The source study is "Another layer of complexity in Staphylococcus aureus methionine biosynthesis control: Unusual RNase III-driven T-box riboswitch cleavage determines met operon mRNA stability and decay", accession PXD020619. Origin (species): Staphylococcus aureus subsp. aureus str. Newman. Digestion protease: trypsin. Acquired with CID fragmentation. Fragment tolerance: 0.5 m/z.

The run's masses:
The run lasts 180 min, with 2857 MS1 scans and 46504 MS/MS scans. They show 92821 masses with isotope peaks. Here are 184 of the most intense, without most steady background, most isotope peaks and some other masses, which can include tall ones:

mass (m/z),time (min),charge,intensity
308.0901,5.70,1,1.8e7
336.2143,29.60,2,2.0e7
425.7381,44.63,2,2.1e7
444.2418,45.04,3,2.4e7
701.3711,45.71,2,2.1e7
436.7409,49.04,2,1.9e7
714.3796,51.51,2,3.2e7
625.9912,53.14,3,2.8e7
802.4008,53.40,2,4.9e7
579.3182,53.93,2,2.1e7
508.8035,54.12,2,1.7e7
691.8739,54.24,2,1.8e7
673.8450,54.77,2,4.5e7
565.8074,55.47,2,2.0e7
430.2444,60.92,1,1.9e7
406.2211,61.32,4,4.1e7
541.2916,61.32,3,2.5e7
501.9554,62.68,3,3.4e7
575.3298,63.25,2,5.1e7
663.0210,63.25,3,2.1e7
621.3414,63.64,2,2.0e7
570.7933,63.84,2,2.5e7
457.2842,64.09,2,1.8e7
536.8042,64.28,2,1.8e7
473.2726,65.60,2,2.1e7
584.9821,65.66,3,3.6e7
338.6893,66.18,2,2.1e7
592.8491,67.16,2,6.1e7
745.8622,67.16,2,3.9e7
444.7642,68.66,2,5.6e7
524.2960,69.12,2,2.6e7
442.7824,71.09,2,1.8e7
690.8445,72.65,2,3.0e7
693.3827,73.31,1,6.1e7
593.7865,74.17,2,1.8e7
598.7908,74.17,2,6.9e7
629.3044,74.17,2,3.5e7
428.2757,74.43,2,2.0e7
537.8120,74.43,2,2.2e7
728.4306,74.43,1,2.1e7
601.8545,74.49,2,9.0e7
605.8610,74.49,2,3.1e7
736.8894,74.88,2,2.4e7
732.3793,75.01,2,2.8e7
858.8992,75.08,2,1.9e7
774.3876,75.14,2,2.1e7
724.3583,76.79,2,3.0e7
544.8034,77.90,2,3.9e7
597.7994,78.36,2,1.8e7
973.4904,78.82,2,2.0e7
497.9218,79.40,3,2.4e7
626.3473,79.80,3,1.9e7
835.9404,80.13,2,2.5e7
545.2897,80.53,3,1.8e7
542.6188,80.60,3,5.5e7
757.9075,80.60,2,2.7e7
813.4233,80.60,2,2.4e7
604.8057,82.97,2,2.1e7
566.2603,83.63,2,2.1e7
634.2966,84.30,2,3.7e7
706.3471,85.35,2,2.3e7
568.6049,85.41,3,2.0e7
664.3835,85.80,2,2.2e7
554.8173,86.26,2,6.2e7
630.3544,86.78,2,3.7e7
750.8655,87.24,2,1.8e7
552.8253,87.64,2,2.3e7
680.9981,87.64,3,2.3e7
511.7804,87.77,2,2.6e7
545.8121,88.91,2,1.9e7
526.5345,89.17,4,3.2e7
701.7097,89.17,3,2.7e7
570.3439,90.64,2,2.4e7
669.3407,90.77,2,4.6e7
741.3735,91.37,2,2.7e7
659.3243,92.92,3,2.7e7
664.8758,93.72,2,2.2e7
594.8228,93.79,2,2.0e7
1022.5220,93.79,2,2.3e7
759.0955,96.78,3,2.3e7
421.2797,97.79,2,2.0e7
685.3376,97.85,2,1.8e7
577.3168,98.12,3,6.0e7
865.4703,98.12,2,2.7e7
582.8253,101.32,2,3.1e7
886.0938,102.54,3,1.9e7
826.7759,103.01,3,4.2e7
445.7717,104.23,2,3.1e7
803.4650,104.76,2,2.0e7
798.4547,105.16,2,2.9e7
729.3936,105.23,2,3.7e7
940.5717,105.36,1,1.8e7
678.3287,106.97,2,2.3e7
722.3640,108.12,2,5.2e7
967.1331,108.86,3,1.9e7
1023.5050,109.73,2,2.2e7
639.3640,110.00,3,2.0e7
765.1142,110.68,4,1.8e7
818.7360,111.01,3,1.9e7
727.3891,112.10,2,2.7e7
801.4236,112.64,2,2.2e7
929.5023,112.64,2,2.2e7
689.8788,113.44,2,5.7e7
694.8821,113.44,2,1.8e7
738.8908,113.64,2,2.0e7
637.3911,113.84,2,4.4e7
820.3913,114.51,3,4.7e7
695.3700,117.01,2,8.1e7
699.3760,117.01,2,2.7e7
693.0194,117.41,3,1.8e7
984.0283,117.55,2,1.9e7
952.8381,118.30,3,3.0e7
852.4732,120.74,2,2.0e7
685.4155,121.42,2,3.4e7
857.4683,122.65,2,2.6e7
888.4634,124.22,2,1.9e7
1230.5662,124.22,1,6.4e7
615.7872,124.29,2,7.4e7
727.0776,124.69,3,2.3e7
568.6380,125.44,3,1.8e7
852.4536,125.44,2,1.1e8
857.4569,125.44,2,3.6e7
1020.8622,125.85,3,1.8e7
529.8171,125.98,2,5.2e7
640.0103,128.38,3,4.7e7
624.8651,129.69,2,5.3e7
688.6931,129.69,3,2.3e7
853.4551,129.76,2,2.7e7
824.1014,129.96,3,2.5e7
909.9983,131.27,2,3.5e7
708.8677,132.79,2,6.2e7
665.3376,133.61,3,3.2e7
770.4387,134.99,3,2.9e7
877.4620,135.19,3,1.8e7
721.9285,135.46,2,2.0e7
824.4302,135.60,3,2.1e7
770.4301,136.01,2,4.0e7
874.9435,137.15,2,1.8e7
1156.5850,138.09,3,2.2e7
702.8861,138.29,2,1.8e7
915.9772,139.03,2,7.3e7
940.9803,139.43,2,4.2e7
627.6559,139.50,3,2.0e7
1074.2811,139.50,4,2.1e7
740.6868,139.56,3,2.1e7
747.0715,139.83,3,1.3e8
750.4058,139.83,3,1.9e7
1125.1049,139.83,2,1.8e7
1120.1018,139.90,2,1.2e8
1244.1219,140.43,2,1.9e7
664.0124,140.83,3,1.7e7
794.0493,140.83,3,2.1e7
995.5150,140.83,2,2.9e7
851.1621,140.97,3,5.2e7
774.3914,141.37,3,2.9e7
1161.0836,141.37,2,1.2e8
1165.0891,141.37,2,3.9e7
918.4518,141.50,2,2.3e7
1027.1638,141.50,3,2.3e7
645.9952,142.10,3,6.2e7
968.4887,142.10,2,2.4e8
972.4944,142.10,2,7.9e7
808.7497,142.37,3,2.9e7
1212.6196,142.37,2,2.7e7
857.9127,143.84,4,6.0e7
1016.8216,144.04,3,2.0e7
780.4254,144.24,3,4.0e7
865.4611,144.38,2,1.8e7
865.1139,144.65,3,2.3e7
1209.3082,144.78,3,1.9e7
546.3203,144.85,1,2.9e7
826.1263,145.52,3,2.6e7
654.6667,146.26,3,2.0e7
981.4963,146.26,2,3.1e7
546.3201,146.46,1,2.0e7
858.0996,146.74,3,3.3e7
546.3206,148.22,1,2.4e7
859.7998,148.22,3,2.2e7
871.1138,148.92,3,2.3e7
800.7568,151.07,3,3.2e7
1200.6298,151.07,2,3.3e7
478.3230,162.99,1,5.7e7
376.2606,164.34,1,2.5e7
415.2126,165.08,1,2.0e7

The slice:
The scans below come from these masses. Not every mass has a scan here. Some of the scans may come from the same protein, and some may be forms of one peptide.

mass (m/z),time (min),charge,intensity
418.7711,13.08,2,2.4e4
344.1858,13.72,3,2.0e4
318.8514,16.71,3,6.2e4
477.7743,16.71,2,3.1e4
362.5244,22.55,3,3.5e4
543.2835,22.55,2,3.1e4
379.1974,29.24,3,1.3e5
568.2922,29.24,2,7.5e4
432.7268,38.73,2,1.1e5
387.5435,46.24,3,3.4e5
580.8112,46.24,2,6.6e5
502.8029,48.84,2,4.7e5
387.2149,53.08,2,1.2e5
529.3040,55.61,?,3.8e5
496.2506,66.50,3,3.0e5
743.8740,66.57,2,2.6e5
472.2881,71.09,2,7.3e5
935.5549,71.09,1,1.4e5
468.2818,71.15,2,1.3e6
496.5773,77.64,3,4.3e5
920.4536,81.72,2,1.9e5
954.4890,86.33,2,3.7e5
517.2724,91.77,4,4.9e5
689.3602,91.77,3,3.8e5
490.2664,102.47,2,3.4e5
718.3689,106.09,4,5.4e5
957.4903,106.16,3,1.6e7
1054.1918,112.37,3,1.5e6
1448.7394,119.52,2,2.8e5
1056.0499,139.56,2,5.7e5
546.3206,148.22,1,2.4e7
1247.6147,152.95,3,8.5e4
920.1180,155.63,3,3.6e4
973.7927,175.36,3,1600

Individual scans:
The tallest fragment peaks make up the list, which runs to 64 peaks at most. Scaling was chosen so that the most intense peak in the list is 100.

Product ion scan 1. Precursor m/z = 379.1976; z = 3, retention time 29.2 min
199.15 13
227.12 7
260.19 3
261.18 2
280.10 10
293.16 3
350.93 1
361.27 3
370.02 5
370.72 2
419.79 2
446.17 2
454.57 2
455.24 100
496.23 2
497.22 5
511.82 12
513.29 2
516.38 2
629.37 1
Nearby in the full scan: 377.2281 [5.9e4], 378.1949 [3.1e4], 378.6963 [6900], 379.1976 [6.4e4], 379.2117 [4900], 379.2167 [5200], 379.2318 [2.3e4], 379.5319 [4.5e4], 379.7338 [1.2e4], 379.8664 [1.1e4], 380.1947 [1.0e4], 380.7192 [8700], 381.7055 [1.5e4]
Assigned peaks:
y7^2+	419.79
y8^2+	455.24
y9^2+	511.82
b2	227.12
y4-NH3	516.38
y8-H2O^2+	446.17
b6-H2O^2+	293.16
a2	199.15
b3-H2O or y7^3+	280.10
Top hit: LIASSMDDRK
Probability correct: 0.90
Source protein: DUF4393 domain-containing protein (NWMN_0274, A0A0H3KFS4)

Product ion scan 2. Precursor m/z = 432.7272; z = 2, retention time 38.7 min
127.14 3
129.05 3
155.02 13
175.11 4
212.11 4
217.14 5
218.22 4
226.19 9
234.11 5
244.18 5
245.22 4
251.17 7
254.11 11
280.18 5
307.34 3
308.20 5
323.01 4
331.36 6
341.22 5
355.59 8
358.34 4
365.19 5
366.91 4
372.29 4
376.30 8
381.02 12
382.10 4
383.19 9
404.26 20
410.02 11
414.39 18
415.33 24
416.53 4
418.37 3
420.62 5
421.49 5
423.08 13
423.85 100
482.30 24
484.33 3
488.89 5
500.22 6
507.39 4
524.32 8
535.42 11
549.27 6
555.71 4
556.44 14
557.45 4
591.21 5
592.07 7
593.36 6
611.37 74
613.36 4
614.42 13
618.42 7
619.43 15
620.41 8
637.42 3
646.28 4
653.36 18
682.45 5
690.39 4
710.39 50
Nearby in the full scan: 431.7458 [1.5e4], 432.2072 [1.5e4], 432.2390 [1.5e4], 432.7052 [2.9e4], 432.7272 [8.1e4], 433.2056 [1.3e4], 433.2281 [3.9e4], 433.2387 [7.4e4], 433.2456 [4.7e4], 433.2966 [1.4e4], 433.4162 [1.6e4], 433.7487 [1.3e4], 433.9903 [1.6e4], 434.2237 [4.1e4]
Assigned peaks:
y2	234.11
y4	482.30
y5	611.37
y6	710.39
y7^2+	404.26
b2	155.02
b3	254.11
b4	383.19
b5	484.33
y1-H2O	129.05
y2-NH3	217.14
y5-H2O	593.36
b4-H2O	365.19
b6-H2O	613.36
a2	127.14
a3	226.19
a7	690.39
precursor-H2O^2+	423.85
Top hit: GPVETFSK
Probability correct: 0.99
Source protein: DUF4393 domain-containing protein (NWMN_0274, A0A0H3KFS4)

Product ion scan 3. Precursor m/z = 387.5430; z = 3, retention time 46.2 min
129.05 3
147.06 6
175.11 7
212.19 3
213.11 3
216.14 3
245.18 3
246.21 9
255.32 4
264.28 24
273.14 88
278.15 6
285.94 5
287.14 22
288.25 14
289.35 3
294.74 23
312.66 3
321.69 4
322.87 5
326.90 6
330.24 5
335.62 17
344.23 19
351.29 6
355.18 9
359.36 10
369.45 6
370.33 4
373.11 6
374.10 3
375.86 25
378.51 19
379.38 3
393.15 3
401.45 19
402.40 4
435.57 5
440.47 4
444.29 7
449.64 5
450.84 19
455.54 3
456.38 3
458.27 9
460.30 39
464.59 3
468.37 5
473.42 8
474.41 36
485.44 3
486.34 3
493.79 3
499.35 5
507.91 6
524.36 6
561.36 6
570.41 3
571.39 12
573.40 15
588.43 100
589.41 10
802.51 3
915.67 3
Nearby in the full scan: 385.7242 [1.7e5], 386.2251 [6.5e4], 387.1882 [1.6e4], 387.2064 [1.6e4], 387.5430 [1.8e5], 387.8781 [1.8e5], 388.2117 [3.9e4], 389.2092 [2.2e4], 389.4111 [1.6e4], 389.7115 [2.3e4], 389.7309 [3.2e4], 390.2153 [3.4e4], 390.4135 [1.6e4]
Assigned peaks:
y2	246.21
y3	359.36
y4	474.41
y5	588.43
y5^2+	294.74
y6^2+	351.29
y8^2+	473.42
b2	216.14
b4	460.30
b5	573.40
b5^2+	287.14
b6^2+	344.23
b7	802.51
b8	915.67
b8^2+	458.27
b9^2+	507.91
y4-H2O	456.38
y5-H2O	570.41
y5-NH3	571.39
y5 isotope	589.41
Top hit: SKDEINDLVK
Probability correct: 0.99
Source protein: Pyrroline-5-carboxylate reductase (proC, Q99TZ0)

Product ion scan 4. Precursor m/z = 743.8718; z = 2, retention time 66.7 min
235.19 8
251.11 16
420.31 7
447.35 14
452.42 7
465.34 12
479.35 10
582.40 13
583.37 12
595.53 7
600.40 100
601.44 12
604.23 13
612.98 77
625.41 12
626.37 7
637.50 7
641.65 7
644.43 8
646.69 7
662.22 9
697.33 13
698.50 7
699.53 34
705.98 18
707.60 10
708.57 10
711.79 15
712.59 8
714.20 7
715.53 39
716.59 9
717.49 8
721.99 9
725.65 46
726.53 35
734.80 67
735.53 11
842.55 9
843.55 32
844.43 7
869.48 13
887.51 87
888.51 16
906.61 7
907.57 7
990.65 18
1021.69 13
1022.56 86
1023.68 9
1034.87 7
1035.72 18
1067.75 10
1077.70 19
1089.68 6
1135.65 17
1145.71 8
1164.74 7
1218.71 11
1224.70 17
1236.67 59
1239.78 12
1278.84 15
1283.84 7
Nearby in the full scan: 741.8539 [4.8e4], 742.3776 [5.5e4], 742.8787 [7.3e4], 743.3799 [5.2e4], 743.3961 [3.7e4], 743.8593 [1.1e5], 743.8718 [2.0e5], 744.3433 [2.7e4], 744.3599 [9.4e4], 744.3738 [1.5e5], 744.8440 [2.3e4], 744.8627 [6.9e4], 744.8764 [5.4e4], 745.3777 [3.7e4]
Assigned peaks:
y6	600.40
y7	715.53
y8	843.55
y9	990.65
y10	1077.70
y11	1224.70
y11^2+	612.98
b5	644.43
b7	887.51
b11	1283.84
y6-H2O	582.40
y7-H2O	697.33
b4-H2O	479.35
b7-H2O	869.48
a2	235.19
precursor-H2O^2+	734.80
y6 isotope	601.44
y7 isotope	716.59
y8 isotope	844.43
b7 isotope	888.51
Top hit: YVFSFKDPNANGK
Probability correct: 0.99
Source protein: Uncharacterized protein (NWMN_2270, A0A0H3KA57)

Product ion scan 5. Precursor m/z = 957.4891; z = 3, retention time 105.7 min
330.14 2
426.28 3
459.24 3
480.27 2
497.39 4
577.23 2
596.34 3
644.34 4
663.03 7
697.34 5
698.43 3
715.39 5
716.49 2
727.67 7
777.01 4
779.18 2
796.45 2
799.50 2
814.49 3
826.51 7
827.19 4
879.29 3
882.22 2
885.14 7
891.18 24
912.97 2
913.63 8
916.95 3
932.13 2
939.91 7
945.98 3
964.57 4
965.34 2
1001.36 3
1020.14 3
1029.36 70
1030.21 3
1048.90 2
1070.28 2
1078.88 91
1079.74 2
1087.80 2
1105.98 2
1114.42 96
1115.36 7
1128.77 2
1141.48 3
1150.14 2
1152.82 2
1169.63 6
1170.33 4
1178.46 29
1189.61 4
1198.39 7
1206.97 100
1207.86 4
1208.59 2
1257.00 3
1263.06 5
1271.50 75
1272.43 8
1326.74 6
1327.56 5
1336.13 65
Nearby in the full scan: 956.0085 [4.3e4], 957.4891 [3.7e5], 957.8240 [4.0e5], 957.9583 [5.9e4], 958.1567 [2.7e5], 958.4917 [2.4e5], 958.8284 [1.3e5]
Assigned peaks:
y11	1152.82
y13^2+	663.03
y15^2+	777.01
y16^2+	826.51
y17^2+	891.18
y18^2+	964.57
y19^2+	1029.36
y22^2+	1178.46
y24^2+	1271.50
y25^2+	1336.13
b3	330.14
b4	459.24
b6	644.34
b7	715.39
b8	814.49
y20^2+ or b20^2+	1078.88
y21^2+ or b21^2+	1114.42
y23^2+ or b23^2+	1206.97
b7 isotope	716.49
Top hit: SLEEGQAVEFEVVEGDRGPQAANVVKL
Probability correct: 0.99
Source protein: Cold shock protein CspA (cspA, Q7A2R8)

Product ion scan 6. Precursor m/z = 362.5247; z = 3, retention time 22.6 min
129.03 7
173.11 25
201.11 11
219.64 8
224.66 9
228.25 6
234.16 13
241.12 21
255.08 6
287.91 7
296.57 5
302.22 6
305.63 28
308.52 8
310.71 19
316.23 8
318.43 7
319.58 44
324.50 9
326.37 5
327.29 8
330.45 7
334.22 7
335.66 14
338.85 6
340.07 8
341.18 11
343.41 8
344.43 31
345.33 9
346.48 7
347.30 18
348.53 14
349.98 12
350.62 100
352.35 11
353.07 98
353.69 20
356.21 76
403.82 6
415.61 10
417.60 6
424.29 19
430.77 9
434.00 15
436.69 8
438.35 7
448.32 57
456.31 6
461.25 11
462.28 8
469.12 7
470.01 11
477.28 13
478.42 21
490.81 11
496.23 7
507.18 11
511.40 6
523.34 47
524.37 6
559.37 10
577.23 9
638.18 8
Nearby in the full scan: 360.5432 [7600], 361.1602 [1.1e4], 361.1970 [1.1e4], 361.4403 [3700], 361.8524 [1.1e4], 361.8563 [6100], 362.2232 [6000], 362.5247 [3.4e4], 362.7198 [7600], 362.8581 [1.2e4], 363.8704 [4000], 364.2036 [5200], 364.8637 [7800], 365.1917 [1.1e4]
Assigned peaks:
y2	234.16
y3	347.30
y4	448.32
y5	577.23
b6	638.18
b6^2+	319.58
Top hit: SGHNLETISK
Probability correct: 0.98
Source protein: DUF4393 domain-containing protein (NWMN_0274, A0A0H3KFS4)

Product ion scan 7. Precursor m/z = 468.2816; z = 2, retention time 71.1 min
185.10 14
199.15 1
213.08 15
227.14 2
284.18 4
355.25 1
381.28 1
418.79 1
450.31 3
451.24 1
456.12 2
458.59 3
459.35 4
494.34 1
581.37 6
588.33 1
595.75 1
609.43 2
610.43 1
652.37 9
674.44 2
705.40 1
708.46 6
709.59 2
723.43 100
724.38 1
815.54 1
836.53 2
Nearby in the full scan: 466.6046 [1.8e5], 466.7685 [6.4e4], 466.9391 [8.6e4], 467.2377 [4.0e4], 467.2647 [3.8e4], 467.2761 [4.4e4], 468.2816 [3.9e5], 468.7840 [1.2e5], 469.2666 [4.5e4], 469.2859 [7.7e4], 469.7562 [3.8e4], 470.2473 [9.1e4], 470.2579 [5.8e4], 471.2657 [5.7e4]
Assigned peaks:
y3	381.28
y5	581.37
y6	652.37
y7	723.43
b2	213.08
b3	284.18
b4	355.25
a2	185.10
a7	674.44
precursor-H2O^2+	459.35
y7 isotope	724.38
Top hit: VIAASLFSK
Probability correct: 0.99
Source protein: Aminoacyltransferase FemB (femB, P0A0A8)

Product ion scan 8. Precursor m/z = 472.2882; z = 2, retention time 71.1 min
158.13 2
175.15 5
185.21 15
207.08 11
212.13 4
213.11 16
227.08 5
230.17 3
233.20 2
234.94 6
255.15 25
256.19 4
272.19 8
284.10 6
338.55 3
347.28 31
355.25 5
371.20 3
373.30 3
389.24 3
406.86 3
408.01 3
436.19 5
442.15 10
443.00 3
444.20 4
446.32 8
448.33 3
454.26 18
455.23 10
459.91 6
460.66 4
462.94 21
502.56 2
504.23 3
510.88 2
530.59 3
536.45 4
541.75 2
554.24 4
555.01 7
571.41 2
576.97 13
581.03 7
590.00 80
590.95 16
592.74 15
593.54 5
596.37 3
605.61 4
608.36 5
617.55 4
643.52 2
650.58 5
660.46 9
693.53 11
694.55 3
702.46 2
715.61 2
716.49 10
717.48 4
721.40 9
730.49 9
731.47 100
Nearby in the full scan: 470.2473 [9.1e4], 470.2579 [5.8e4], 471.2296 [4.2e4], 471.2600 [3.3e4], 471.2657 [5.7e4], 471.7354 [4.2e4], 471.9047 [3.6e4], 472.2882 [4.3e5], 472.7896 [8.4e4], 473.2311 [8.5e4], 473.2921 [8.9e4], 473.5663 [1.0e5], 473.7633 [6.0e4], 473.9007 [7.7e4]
Compared with scan 7, this peptide measures about 8.01 Da heavier. Recurring here: scan 7's b2, b3 and b4. Moved by the same mass: scan 7's y3 to 389.24, y6 to 660.46, y7 to 731.47.
Assigned peaks:
y3	389.24
y6	660.46
y7	731.47
b2	213.11
b3	284.10
b4	355.25
b5	442.15
b7	702.46
y3-H2O	371.20
a2	185.21
b5 isotope	443.00
Top hit: VIAASLFSK[Label:13C(6)15N(2)]
Probability correct: 0.98
Source protein: Aminoacyltransferase FemB (femB, P0A0A8)

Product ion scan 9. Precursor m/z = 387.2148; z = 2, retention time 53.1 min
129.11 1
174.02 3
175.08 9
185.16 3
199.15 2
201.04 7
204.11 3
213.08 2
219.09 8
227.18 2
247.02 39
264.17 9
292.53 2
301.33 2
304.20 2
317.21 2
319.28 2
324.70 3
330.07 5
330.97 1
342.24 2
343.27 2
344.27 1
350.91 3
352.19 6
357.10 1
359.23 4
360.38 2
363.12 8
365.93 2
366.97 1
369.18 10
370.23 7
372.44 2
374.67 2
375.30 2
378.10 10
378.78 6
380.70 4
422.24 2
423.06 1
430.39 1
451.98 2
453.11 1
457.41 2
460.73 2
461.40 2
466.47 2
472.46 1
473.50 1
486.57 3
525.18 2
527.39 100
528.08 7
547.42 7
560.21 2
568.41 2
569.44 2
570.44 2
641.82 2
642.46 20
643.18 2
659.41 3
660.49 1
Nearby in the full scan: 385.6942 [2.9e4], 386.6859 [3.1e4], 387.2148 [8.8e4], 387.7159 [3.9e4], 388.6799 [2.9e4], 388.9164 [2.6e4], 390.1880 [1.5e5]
Assigned peaks:
y2	204.11
y5	527.39
y5^2+	264.17
y6	642.46
b2	247.02
a2	219.09
precursor-H2O^2+	378.10
Top hit: MDPILGK
Probability correct: 0.98
Source protein: DUF4393 domain-containing protein (NWMN_0274, A0A0H3KFS4)

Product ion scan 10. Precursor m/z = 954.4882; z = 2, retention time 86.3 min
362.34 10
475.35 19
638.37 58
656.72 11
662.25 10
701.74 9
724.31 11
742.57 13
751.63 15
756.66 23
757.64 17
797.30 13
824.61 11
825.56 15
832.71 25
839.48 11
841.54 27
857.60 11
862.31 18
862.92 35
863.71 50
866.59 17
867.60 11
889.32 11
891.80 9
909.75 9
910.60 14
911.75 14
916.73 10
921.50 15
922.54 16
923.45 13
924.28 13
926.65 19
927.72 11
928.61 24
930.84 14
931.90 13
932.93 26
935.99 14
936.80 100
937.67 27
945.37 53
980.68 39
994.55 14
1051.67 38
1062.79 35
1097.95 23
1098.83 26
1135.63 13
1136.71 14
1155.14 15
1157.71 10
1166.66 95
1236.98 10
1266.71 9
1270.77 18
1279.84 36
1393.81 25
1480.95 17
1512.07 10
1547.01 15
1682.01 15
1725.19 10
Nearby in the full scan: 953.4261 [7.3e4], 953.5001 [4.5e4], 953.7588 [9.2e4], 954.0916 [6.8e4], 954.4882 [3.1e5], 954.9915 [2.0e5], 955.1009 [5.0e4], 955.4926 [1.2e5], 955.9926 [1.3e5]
Assigned peaks:
y3	362.34
y4	475.35
y5	638.37
y6	751.63
y7	866.59
y8	980.68
y9	1051.67
y10	1166.66
y11	1279.84
y12	1393.81
y13	1480.95
y15	1682.01
y15^2+	841.54
b7	742.57
b8	857.60
b9	928.61
b11	1157.71
b12	1270.77
b14	1547.01
y15-H2O^2+	832.71
b8-H2O	839.48
b9-H2O	910.60
precursor-H2O^2+	945.37
y7 isotope	867.60
Top hit: IINSSNLDANDIYLTNK
Probability correct: 0.99
Source protein: Pyrroline-5-carboxylate reductase (proC, Q99TZ0)

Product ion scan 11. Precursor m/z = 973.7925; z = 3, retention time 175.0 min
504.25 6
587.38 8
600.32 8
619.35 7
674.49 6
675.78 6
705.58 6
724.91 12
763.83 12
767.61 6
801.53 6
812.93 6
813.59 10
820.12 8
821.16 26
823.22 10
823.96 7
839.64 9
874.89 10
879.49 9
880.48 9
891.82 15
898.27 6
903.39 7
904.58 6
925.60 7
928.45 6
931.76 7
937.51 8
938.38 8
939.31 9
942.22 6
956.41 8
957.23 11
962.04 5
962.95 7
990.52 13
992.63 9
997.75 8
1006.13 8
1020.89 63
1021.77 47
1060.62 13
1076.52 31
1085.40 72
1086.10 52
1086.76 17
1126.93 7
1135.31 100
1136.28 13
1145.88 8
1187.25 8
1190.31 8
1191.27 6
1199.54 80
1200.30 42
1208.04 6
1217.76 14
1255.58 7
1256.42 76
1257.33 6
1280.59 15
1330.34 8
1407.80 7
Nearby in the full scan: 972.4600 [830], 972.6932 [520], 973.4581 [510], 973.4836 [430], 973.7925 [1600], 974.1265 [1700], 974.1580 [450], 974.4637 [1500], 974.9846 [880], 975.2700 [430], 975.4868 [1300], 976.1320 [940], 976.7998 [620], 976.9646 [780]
Assigned peaks:
y11	1280.59
y13^2+	763.83
y14^2+	813.59
y17^2+	992.63
y18^2+	1020.89
y19^2+	1085.40
y20^2+	1135.31
y21^2+	1199.54
y22^2+	1256.42
b8	879.49
b18^2+	1006.13
y19-H2O^2+	1076.52
Top hit: GFGFIEVEGENDVFVHFSAIN[Deamidated]QDGYK
Probability correct: 0.60
Also possible: GFGFIEVEGENDVFVHFSAINQ[Deamidated]DGYK (confidence 0.20)
The peaks do not settle the modification site.
Source protein: Cold shock protein CspA (cspA, Q7A2R8), if the peptide is right

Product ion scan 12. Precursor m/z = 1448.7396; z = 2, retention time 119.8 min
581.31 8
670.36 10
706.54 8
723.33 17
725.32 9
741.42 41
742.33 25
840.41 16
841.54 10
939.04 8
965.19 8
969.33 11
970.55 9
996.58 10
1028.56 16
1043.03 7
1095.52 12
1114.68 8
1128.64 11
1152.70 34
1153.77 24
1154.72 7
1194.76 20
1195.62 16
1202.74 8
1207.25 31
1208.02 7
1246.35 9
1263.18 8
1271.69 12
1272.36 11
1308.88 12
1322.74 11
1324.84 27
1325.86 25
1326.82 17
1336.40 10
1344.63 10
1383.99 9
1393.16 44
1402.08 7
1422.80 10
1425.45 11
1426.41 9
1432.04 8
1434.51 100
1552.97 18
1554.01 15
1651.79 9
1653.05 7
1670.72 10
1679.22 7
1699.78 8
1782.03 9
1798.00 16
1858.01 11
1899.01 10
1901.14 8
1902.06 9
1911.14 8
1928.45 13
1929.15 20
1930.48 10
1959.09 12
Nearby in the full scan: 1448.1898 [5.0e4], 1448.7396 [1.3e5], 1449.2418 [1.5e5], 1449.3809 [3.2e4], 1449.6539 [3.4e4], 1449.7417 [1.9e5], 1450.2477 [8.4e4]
Assigned peaks:
y10	996.58
y11	1152.70
y13	1324.84
y15	1552.97
y16	1651.79
b6	670.36
b7	741.42
b8	840.41
b9	969.33
b12	1344.63
b17	1901.14
y18-NH3	1911.14
b7-H2O	723.33
b7 isotope	742.33
b8 isotope	841.54
y11 isotope	1153.77
y13 isotope	1325.86
y15 isotope	1554.01
b17 isotope	1902.06
Top hit: [Delta:H(2)C(2)]-SLEEGQAVEFEVVEGDRGPQAANVVKL
Probability correct: 0.35
Source protein: Cold shock protein CspA (cspA, Q7A2R8), if the peptide is right

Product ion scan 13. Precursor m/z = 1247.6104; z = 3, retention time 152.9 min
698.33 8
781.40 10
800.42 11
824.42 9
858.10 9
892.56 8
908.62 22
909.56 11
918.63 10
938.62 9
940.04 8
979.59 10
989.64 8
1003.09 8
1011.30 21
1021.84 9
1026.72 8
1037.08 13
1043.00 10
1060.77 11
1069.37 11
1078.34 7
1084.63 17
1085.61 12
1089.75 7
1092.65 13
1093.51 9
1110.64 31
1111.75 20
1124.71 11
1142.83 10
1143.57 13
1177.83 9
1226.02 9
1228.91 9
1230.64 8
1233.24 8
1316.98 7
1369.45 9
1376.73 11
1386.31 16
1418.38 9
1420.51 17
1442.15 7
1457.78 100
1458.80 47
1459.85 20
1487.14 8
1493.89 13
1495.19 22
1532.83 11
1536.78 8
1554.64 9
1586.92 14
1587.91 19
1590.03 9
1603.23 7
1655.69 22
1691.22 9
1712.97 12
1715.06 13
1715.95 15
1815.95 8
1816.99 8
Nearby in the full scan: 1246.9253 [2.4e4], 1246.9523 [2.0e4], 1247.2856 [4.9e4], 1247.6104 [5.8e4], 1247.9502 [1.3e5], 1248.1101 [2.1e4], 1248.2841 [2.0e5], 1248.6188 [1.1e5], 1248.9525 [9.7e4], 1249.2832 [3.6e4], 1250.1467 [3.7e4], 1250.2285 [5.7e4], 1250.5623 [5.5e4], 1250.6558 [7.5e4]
Assigned peaks:
y7	824.42
y9	1084.63
y12	1457.78
y13	1586.92
y15	1715.06
y15^2+	858.10
y16	1815.95
b9	908.62
b10	979.59
b11	1110.64
b21^2+	1078.34
b22^2+	1142.83
y10-NH3	1230.64
b11-H2O	1092.65
b9 isotope	909.56
y9 isotope	1085.61
b11-H2O isotope	1093.51
b11 isotope	1111.75
y12 isotope	1458.80
y15 isotope	1715.95
y16 isotope	1816.99
Top hit: HDSIGIDAVAMC[Carbamidomethyl]VNDILTTGAEPLYFLDYIATNK
Probability correct: 0.90
Source protein: Phosphoribosylformylglycinamidine cyclo-ligase (purM, A6QFS9)

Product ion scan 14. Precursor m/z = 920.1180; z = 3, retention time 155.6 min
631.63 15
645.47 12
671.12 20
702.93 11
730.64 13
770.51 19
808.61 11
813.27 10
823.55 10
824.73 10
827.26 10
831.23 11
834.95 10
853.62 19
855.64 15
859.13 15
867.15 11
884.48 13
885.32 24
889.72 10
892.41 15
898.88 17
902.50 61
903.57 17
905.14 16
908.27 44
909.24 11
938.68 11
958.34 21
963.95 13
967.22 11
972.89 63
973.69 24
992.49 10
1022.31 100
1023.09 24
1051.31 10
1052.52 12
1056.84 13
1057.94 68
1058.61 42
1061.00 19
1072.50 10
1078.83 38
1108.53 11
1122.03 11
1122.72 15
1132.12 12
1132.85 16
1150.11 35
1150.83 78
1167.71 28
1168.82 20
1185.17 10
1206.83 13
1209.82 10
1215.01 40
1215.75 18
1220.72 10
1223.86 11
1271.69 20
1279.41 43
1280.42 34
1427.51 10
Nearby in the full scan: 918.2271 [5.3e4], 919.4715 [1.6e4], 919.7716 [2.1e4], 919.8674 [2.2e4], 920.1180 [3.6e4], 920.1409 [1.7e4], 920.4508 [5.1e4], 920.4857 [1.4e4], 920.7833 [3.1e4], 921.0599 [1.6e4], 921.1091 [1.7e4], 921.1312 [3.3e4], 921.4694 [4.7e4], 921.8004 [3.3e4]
Against scan 5, this peptide measures about 112.11 Da lighter. Moved by the same mass, divided by the ion's charge: that scan's y16^2+ to 770.51 (y15^2+ here), y17^2+ to 834.95 (y16^2+ here), y18^2+ to 908.27 (y17^2+ here), y19^2+ to 972.89 (y18^2+ here), y22^2+ to 1122.03 (y21^2+ here).
Assigned peaks:
y8	827.26
y9	884.48
y15^2+	770.51
y16^2+	834.95
y17^2+	908.27
y18^2+	972.89
y19^2+	1022.31
y20^2+	1057.94
y21^2+	1122.03
y22^2+	1150.83
y23^2+	1215.01
y24^2+	1279.41
b20^2+	1078.83
b22^2+	1150.11
b10-H2O	1072.50
Top hit: SLEEGQAVEFEVVEGDRGPQAAN[Deamidated]VVK
Probability correct: 0.75
Source protein: Cold shock protein CspA (cspA, Q7A2R8), if the peptide is right

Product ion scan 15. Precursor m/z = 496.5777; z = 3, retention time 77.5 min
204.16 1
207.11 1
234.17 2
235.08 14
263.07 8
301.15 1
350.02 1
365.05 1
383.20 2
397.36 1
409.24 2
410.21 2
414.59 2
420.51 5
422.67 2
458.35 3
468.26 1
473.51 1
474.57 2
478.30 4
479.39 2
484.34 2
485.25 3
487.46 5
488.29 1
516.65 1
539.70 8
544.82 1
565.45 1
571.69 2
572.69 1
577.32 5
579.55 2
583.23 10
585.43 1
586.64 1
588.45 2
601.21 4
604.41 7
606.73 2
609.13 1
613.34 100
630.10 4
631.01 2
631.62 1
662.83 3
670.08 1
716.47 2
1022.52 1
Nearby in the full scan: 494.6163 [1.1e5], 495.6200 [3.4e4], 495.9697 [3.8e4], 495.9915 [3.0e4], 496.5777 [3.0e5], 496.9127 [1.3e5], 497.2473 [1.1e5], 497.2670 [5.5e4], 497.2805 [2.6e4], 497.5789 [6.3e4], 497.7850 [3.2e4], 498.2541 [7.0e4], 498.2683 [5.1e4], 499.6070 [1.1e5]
Assigned peaks:
y6	601.21
y7	716.47
y10^2+	539.70
y11^2+	613.34
b2	263.07
y11-H2O^2+	604.41
a2	235.08
Top hit: YVFSFKDPNAN[Deamidated]GK
Probability correct: 0.85
Also possible: YVFSFKDPN[Deamidated]ANGK (confidence 0.10)
The peaks do not settle the modification site.
Source protein: Uncharacterized protein (NWMN_2270, A0A0H3KA57)

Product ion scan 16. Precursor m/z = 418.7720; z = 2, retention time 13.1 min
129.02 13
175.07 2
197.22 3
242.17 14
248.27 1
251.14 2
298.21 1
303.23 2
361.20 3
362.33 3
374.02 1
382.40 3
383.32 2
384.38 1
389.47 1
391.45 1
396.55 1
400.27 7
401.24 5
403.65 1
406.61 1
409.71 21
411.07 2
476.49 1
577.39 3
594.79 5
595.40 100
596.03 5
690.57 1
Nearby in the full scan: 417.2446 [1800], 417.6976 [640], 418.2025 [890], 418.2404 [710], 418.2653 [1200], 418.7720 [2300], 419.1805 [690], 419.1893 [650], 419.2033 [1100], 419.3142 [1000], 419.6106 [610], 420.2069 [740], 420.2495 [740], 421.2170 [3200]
Assigned peaks:
y3	361.20
y5	595.40
y6^2+	362.33
b2	242.17
y1-H2O	129.02
y5-H2O	577.39
precursor-H2O^2+	409.71
Top hit: IKPHITK
Probability correct: 0.99
Source protein: Pyrroline-5-carboxylate reductase (proC, Q99TZ0)

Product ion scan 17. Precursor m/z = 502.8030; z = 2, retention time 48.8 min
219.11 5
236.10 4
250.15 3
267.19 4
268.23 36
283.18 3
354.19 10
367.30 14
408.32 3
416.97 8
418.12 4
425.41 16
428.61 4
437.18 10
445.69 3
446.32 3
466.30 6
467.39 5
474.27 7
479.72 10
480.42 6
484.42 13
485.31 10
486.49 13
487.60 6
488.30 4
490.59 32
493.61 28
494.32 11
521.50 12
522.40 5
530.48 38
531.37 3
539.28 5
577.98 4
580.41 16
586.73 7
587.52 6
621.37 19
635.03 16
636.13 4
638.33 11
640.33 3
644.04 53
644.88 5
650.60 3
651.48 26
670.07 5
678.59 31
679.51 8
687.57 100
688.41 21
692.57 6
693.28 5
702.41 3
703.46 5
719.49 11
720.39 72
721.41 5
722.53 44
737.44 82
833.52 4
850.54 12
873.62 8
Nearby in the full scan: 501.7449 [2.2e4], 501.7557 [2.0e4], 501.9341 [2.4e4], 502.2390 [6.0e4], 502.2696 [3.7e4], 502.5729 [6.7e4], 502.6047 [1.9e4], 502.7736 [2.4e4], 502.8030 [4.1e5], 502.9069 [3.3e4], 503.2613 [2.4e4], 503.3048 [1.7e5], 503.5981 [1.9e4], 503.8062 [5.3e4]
Assigned peaks:
y2	268.23
y3	367.30
y4	466.30
y5	580.41
y6	651.48
y7	722.53
y8	850.54
y9^2+	474.27
b3	283.18
b4	354.19
b6	539.28
b7	638.33
b8	737.44
b9	873.62
y2-H2O	250.15
y8-NH3	833.52
b7-NH3	621.37
b8-H2O	719.49
b8-NH3	720.39
b8-NH3 isotope	721.41
Top hit: GPQAANVVK[Label:13C(6)15N(2)]L
Probability correct: 0.99
Source protein: Cold shock protein CspA (cspA, Q7A2R8)

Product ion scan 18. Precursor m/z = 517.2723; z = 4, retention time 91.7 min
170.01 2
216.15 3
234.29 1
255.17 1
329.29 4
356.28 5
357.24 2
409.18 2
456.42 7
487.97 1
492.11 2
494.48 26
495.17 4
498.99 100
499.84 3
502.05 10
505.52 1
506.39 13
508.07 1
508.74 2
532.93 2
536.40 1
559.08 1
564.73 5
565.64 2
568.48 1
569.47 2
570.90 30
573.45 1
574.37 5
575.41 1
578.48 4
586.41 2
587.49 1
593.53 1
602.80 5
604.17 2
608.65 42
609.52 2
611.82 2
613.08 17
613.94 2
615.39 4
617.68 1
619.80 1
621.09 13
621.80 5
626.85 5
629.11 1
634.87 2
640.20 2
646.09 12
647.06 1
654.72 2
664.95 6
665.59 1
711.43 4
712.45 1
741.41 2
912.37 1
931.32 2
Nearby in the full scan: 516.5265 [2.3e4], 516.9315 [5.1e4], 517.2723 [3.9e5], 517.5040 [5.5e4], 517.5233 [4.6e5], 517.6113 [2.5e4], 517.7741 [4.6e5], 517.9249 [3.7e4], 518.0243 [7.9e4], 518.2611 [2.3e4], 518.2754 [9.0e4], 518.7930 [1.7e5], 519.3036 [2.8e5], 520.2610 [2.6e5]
Assigned peaks:
y5	574.37
y6	711.43
y6^2+	356.28
y8^2+	456.42
y11^2+	613.08
y14^3+	494.48
y16^3+	570.90
y17^3+	608.65
b4	586.41
b10^2+	578.48
y5 isotope	575.41
y6 isotope	712.45
Top hit: [Carbamidomethyl]-WLNDGAKPTDTVHNILSK
Probability correct: 0.85
Source protein: Small ribosomal subunit protein bS16 (rpsP, A6QGD8)

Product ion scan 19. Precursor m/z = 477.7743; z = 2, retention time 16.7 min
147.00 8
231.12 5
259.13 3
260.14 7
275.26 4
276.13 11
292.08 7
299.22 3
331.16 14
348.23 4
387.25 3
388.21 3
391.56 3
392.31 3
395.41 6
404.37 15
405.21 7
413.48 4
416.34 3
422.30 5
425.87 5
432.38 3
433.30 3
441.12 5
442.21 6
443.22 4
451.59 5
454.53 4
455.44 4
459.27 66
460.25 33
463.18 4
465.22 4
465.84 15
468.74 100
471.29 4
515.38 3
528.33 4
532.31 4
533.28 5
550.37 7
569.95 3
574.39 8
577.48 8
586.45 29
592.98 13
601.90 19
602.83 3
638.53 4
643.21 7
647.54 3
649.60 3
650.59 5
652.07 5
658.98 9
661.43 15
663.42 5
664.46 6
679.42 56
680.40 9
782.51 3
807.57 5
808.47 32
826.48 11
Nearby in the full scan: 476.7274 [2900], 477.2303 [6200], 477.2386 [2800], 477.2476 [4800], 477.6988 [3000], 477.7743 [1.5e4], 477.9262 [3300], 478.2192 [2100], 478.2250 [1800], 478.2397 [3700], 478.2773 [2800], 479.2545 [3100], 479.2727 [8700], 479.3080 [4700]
Assigned peaks:
y2	275.26
y3	422.30
y4	550.37
y5	679.42
y6	807.57
b2	276.13
b4	533.28
b5	680.40
b6	808.47
y5-H2O	661.43
b2-NH3	259.13
b3-H2O	387.25
b3-NH3	388.21
b4-H2O	515.38
b5-NH3	663.42
y6^2+ or y3-H2O	404.37
precursor-H2O^2+	468.74
Top hit: FKEQFKK
Probability correct: 0.99
Source protein: DUF4393 domain-containing protein (NWMN_0274, A0A0H3KFS4)

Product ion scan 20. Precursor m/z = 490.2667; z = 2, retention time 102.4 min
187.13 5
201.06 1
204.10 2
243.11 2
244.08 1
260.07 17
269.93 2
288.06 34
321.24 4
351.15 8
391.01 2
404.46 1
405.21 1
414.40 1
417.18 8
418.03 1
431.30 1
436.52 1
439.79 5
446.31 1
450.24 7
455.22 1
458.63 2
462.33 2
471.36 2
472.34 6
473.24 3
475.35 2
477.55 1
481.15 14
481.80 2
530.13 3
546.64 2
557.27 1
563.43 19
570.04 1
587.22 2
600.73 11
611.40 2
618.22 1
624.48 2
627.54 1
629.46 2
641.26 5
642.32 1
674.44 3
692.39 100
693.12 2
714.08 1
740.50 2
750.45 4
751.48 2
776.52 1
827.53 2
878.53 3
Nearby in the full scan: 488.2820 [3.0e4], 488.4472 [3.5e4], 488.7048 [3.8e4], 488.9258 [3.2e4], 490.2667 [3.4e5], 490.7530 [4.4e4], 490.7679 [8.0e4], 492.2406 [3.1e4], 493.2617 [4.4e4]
Assigned peaks:
y3	351.15
y4	450.24
y5	563.43
y6	692.39
y7	878.53
y7^2+	439.79
b2	288.06
b3	417.18
b4	530.13
b5	629.46
y2-NH3	187.13
y6-H2O	674.44
b2-H2O	269.93
b5-H2O	611.40
a2	260.07
precursor-H2O^2+	481.15
b3 isotope	418.03
Top hit: TWELVFGK
Probability correct: 0.99
Source protein: DUF4393 domain-containing protein (NWMN_0274, A0A0H3KFS4)

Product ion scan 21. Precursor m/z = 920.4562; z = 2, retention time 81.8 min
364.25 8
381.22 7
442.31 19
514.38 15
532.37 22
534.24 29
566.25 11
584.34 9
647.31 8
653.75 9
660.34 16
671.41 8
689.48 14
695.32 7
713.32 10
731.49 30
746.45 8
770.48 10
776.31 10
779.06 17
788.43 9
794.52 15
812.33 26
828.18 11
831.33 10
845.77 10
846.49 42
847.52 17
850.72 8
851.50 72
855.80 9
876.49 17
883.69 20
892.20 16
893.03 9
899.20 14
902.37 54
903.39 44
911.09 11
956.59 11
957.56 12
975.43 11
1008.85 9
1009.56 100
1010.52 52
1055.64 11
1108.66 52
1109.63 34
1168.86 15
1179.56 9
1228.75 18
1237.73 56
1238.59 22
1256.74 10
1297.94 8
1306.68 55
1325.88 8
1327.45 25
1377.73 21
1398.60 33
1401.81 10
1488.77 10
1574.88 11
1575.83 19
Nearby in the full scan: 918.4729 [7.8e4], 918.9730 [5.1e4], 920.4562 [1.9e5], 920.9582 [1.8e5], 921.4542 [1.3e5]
Assigned peaks:
y4	442.31
y6	584.34
y12	1306.68
y13	1377.73
y13^2+	689.48
b3	364.25
b5	534.24
b7	794.52
b8	957.56
b13	1398.60
b7-H2O	776.31
Top hit: [Delta:H(2)C(2)]-SSYVAPYYGQNAAPVAR
Probability correct: 0.85
Source protein: Uncharacterized protein (NWMN_2270, A0A0H3KA57)

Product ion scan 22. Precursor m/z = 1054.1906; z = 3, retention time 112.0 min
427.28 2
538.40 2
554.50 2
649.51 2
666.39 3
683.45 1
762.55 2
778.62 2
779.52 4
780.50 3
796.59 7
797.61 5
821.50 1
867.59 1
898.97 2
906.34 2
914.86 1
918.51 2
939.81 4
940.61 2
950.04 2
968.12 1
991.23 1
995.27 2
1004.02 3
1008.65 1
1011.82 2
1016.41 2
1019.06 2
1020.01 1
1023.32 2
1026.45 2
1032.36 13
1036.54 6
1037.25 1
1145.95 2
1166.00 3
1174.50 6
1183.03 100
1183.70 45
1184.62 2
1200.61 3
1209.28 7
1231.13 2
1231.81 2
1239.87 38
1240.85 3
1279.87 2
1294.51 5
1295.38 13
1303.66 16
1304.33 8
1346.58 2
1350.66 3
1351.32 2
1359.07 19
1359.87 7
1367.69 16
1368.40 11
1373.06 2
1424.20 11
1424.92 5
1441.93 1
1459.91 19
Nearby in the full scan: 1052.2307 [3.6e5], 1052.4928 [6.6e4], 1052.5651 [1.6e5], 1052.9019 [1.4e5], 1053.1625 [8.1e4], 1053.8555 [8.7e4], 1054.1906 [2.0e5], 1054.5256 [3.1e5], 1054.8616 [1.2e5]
Assigned peaks:
y18^2+	939.81
y19^2+	1004.02
y22^2+	1183.03
y23^2+	1239.87
y24^2+	1303.66
y25^2+	1367.69
y26^2+	1424.20
y27^2+	1459.91
b4	427.28
b7	796.59
b5-NH3	538.40
b7-NH3	779.52
y25-H2O^2+ or y25-NH3^2+	1359.07
Top hit: NQALQQLPNFQTALNAANNEAN[Deamidated]KFGSNNK
Probability correct: 0.20
Also possible: NQALQQLPNFQTALNAANN[Deamidated]EANKFGSNNK (confidence 0.15); NQALQQLPNFQTALNAANNEANKFGSNN[Deamidated]K (confidence 0.15); NQALQQLPNFQTALNAANNEANKFGSN[Deamidated]NK (confidence 0.15)
The peaks do not settle the modification site.
Source protein: Uncharacterized protein (NWMN_2270, A0A0H3KA57), if the peptide is right

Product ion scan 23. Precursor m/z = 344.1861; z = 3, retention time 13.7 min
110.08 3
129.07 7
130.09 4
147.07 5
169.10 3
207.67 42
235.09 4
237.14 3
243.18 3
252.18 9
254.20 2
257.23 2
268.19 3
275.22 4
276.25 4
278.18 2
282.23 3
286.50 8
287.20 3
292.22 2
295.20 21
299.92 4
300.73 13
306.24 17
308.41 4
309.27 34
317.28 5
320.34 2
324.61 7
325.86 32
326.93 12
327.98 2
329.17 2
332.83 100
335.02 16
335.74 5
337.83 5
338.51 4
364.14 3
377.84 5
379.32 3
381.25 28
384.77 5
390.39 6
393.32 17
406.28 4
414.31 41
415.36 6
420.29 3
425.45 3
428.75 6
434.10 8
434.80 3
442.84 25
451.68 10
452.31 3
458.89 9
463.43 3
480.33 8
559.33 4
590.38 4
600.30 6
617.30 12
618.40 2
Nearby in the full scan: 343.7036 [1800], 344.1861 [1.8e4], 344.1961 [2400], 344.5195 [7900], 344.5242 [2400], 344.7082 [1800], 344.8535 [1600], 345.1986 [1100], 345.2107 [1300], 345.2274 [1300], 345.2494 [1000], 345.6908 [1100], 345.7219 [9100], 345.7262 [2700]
Assigned peaks:
y3	317.28
y4	414.31
y4^2+	207.67
y5^2+	276.25
y6^2+	325.86
y8^2+	458.89
y8^3+	306.24
b2	252.18
b3	381.25
b4	480.33
b5	617.30
b5^2+	309.27
b7^2+	393.32
b8^2+	442.84
b3-NH3	364.14
imm H	110.08
y4 isotope	415.36
b5 isotope	618.40
Top hit: NHEVHPAVK
Probability correct: 0.99
Source protein: DUF4393 domain-containing protein (NWMN_0274, A0A0H3KFS4)

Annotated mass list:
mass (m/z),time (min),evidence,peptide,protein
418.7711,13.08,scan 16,IKPHITK,proC
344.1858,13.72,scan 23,NHEVHPAVK,DUF4393 domain-containing protein (A0A0H3KFS4)
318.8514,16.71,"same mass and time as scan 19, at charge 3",FKEQFKK,DUF4393 domain-containing protein (A0A0H3KFS4)
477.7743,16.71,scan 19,FKEQFKK,DUF4393 domain-containing protein (A0A0H3KFS4)
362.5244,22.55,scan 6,SGHNLETISK,DUF4393 domain-containing protein (A0A0H3KFS4)
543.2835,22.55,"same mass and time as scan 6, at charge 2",SGHNLETISK,DUF4393 domain-containing protein (A0A0H3KFS4)
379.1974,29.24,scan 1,LIASSMDDRK,DUF4393 domain-containing protein (A0A0H3KFS4)
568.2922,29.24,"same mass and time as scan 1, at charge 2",LIASSMDDRK,DUF4393 domain-containing protein (A0A0H3KFS4)
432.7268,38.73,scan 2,GPVETFSK,DUF4393 domain-containing protein (A0A0H3KFS4)
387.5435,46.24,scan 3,SKDEINDLVK,proC
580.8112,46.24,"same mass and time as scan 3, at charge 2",SKDEINDLVK,proC
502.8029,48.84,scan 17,GPQAANVVK[Label:13C(6)15N(2)]L,cspA
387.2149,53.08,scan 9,MDPILGK,DUF4393 domain-containing protein (A0A0H3KFS4)
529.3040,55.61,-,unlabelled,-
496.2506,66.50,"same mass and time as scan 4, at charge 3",YVFSFKDPNANGK,Uncharacterized protein (A0A0H3KA57)
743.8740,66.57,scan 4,YVFSFKDPNANGK,Uncharacterized protein (A0A0H3KA57)
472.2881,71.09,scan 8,VIAASLFSK[Label:13C(6)15N(2)],femB
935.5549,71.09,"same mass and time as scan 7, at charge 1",VIAASLFSK,femB
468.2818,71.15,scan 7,VIAASLFSK,femB
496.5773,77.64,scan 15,YVFSFKDPNAN[Deamidated]GK (site uncertain),Uncharacterized protein (A0A0H3KA57)
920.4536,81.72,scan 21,[Delta:H(2)C(2)]-SSYVAPYYGQNAAPVAR,Uncharacterized protein (A0A0H3KA57)
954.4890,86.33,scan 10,IINSSNLDANDIYLTNK,proC
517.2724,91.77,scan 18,[Carbamidomethyl]-WLNDGAKPTDTVHNILSK,rpsP
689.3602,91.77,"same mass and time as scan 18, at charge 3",[Carbamidomethyl]-WLNDGAKPTDTVHNILSK,rpsP
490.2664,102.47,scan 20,TWELVFGK,DUF4393 domain-containing protein (A0A0H3KFS4)
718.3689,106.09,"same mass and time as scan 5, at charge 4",SLEEGQAVEFEVVEGDRGPQAANVVKL,cspA
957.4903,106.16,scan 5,SLEEGQAVEFEVVEGDRGPQAANVVKL,cspA
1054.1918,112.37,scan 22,NQALQQLPNFQTALNAANNEAN[Deamidated]KFGSNNK (only a guess),"Uncharacterized protein (A0A0H3KA57), if the peptide is right"
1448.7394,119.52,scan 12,[Delta:H(2)C(2)]-SLEEGQAVEFEVVEGDRGPQAANVVKL (only a guess),"cspA, if the peptide is right"
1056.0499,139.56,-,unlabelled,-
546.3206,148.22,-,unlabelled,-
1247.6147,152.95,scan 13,HDSIGIDAVAMC[Carbamidomethyl]VNDILTTGAEPLYFLDYIATNK,purM
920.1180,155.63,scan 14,SLEEGQAVEFEVVEGDRGPQAAN[Deamidated]VVK (uncertain),"cspA, if the peptide is right"
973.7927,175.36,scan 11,GFGFIEVEGENDVFVHFSAIN[Deamidated]QDGYK (uncertain),"cspA, if the peptide is right"

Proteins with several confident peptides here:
- Scans 1, 2, 6, 9, 19, 20 and 23: 7 peptides of DUF4393 domain-containing protein (NWMN_0274, A0A0H3KFS4). These scans cover residues 1-7, 19-34, 53-59, 100-109, 137-145 and 236-245 of its 285 residues.
- Scans 3, 10 and 16: 3 peptides of Pyrroline-5-carboxylate reductase (proC, Q99TZ0). These scans cover residues 19-35, 82-88 and 142-151 of its 271 residues.
- Scans 4, 15 and 21: 2 peptides of Uncharacterized protein (NWMN_2270, A0A0H3KA57). These scans cover residues 106-122 and 176-188 of its 209 residues. Scan 22 may belong here too.
- Scans 5 and 17: 2 peptides of Cold shock protein CspA (cspA, Q7A2R8). These scans cover residues 40-66 of its 66 residues. Scans 11, 12 and 14 may belong here too.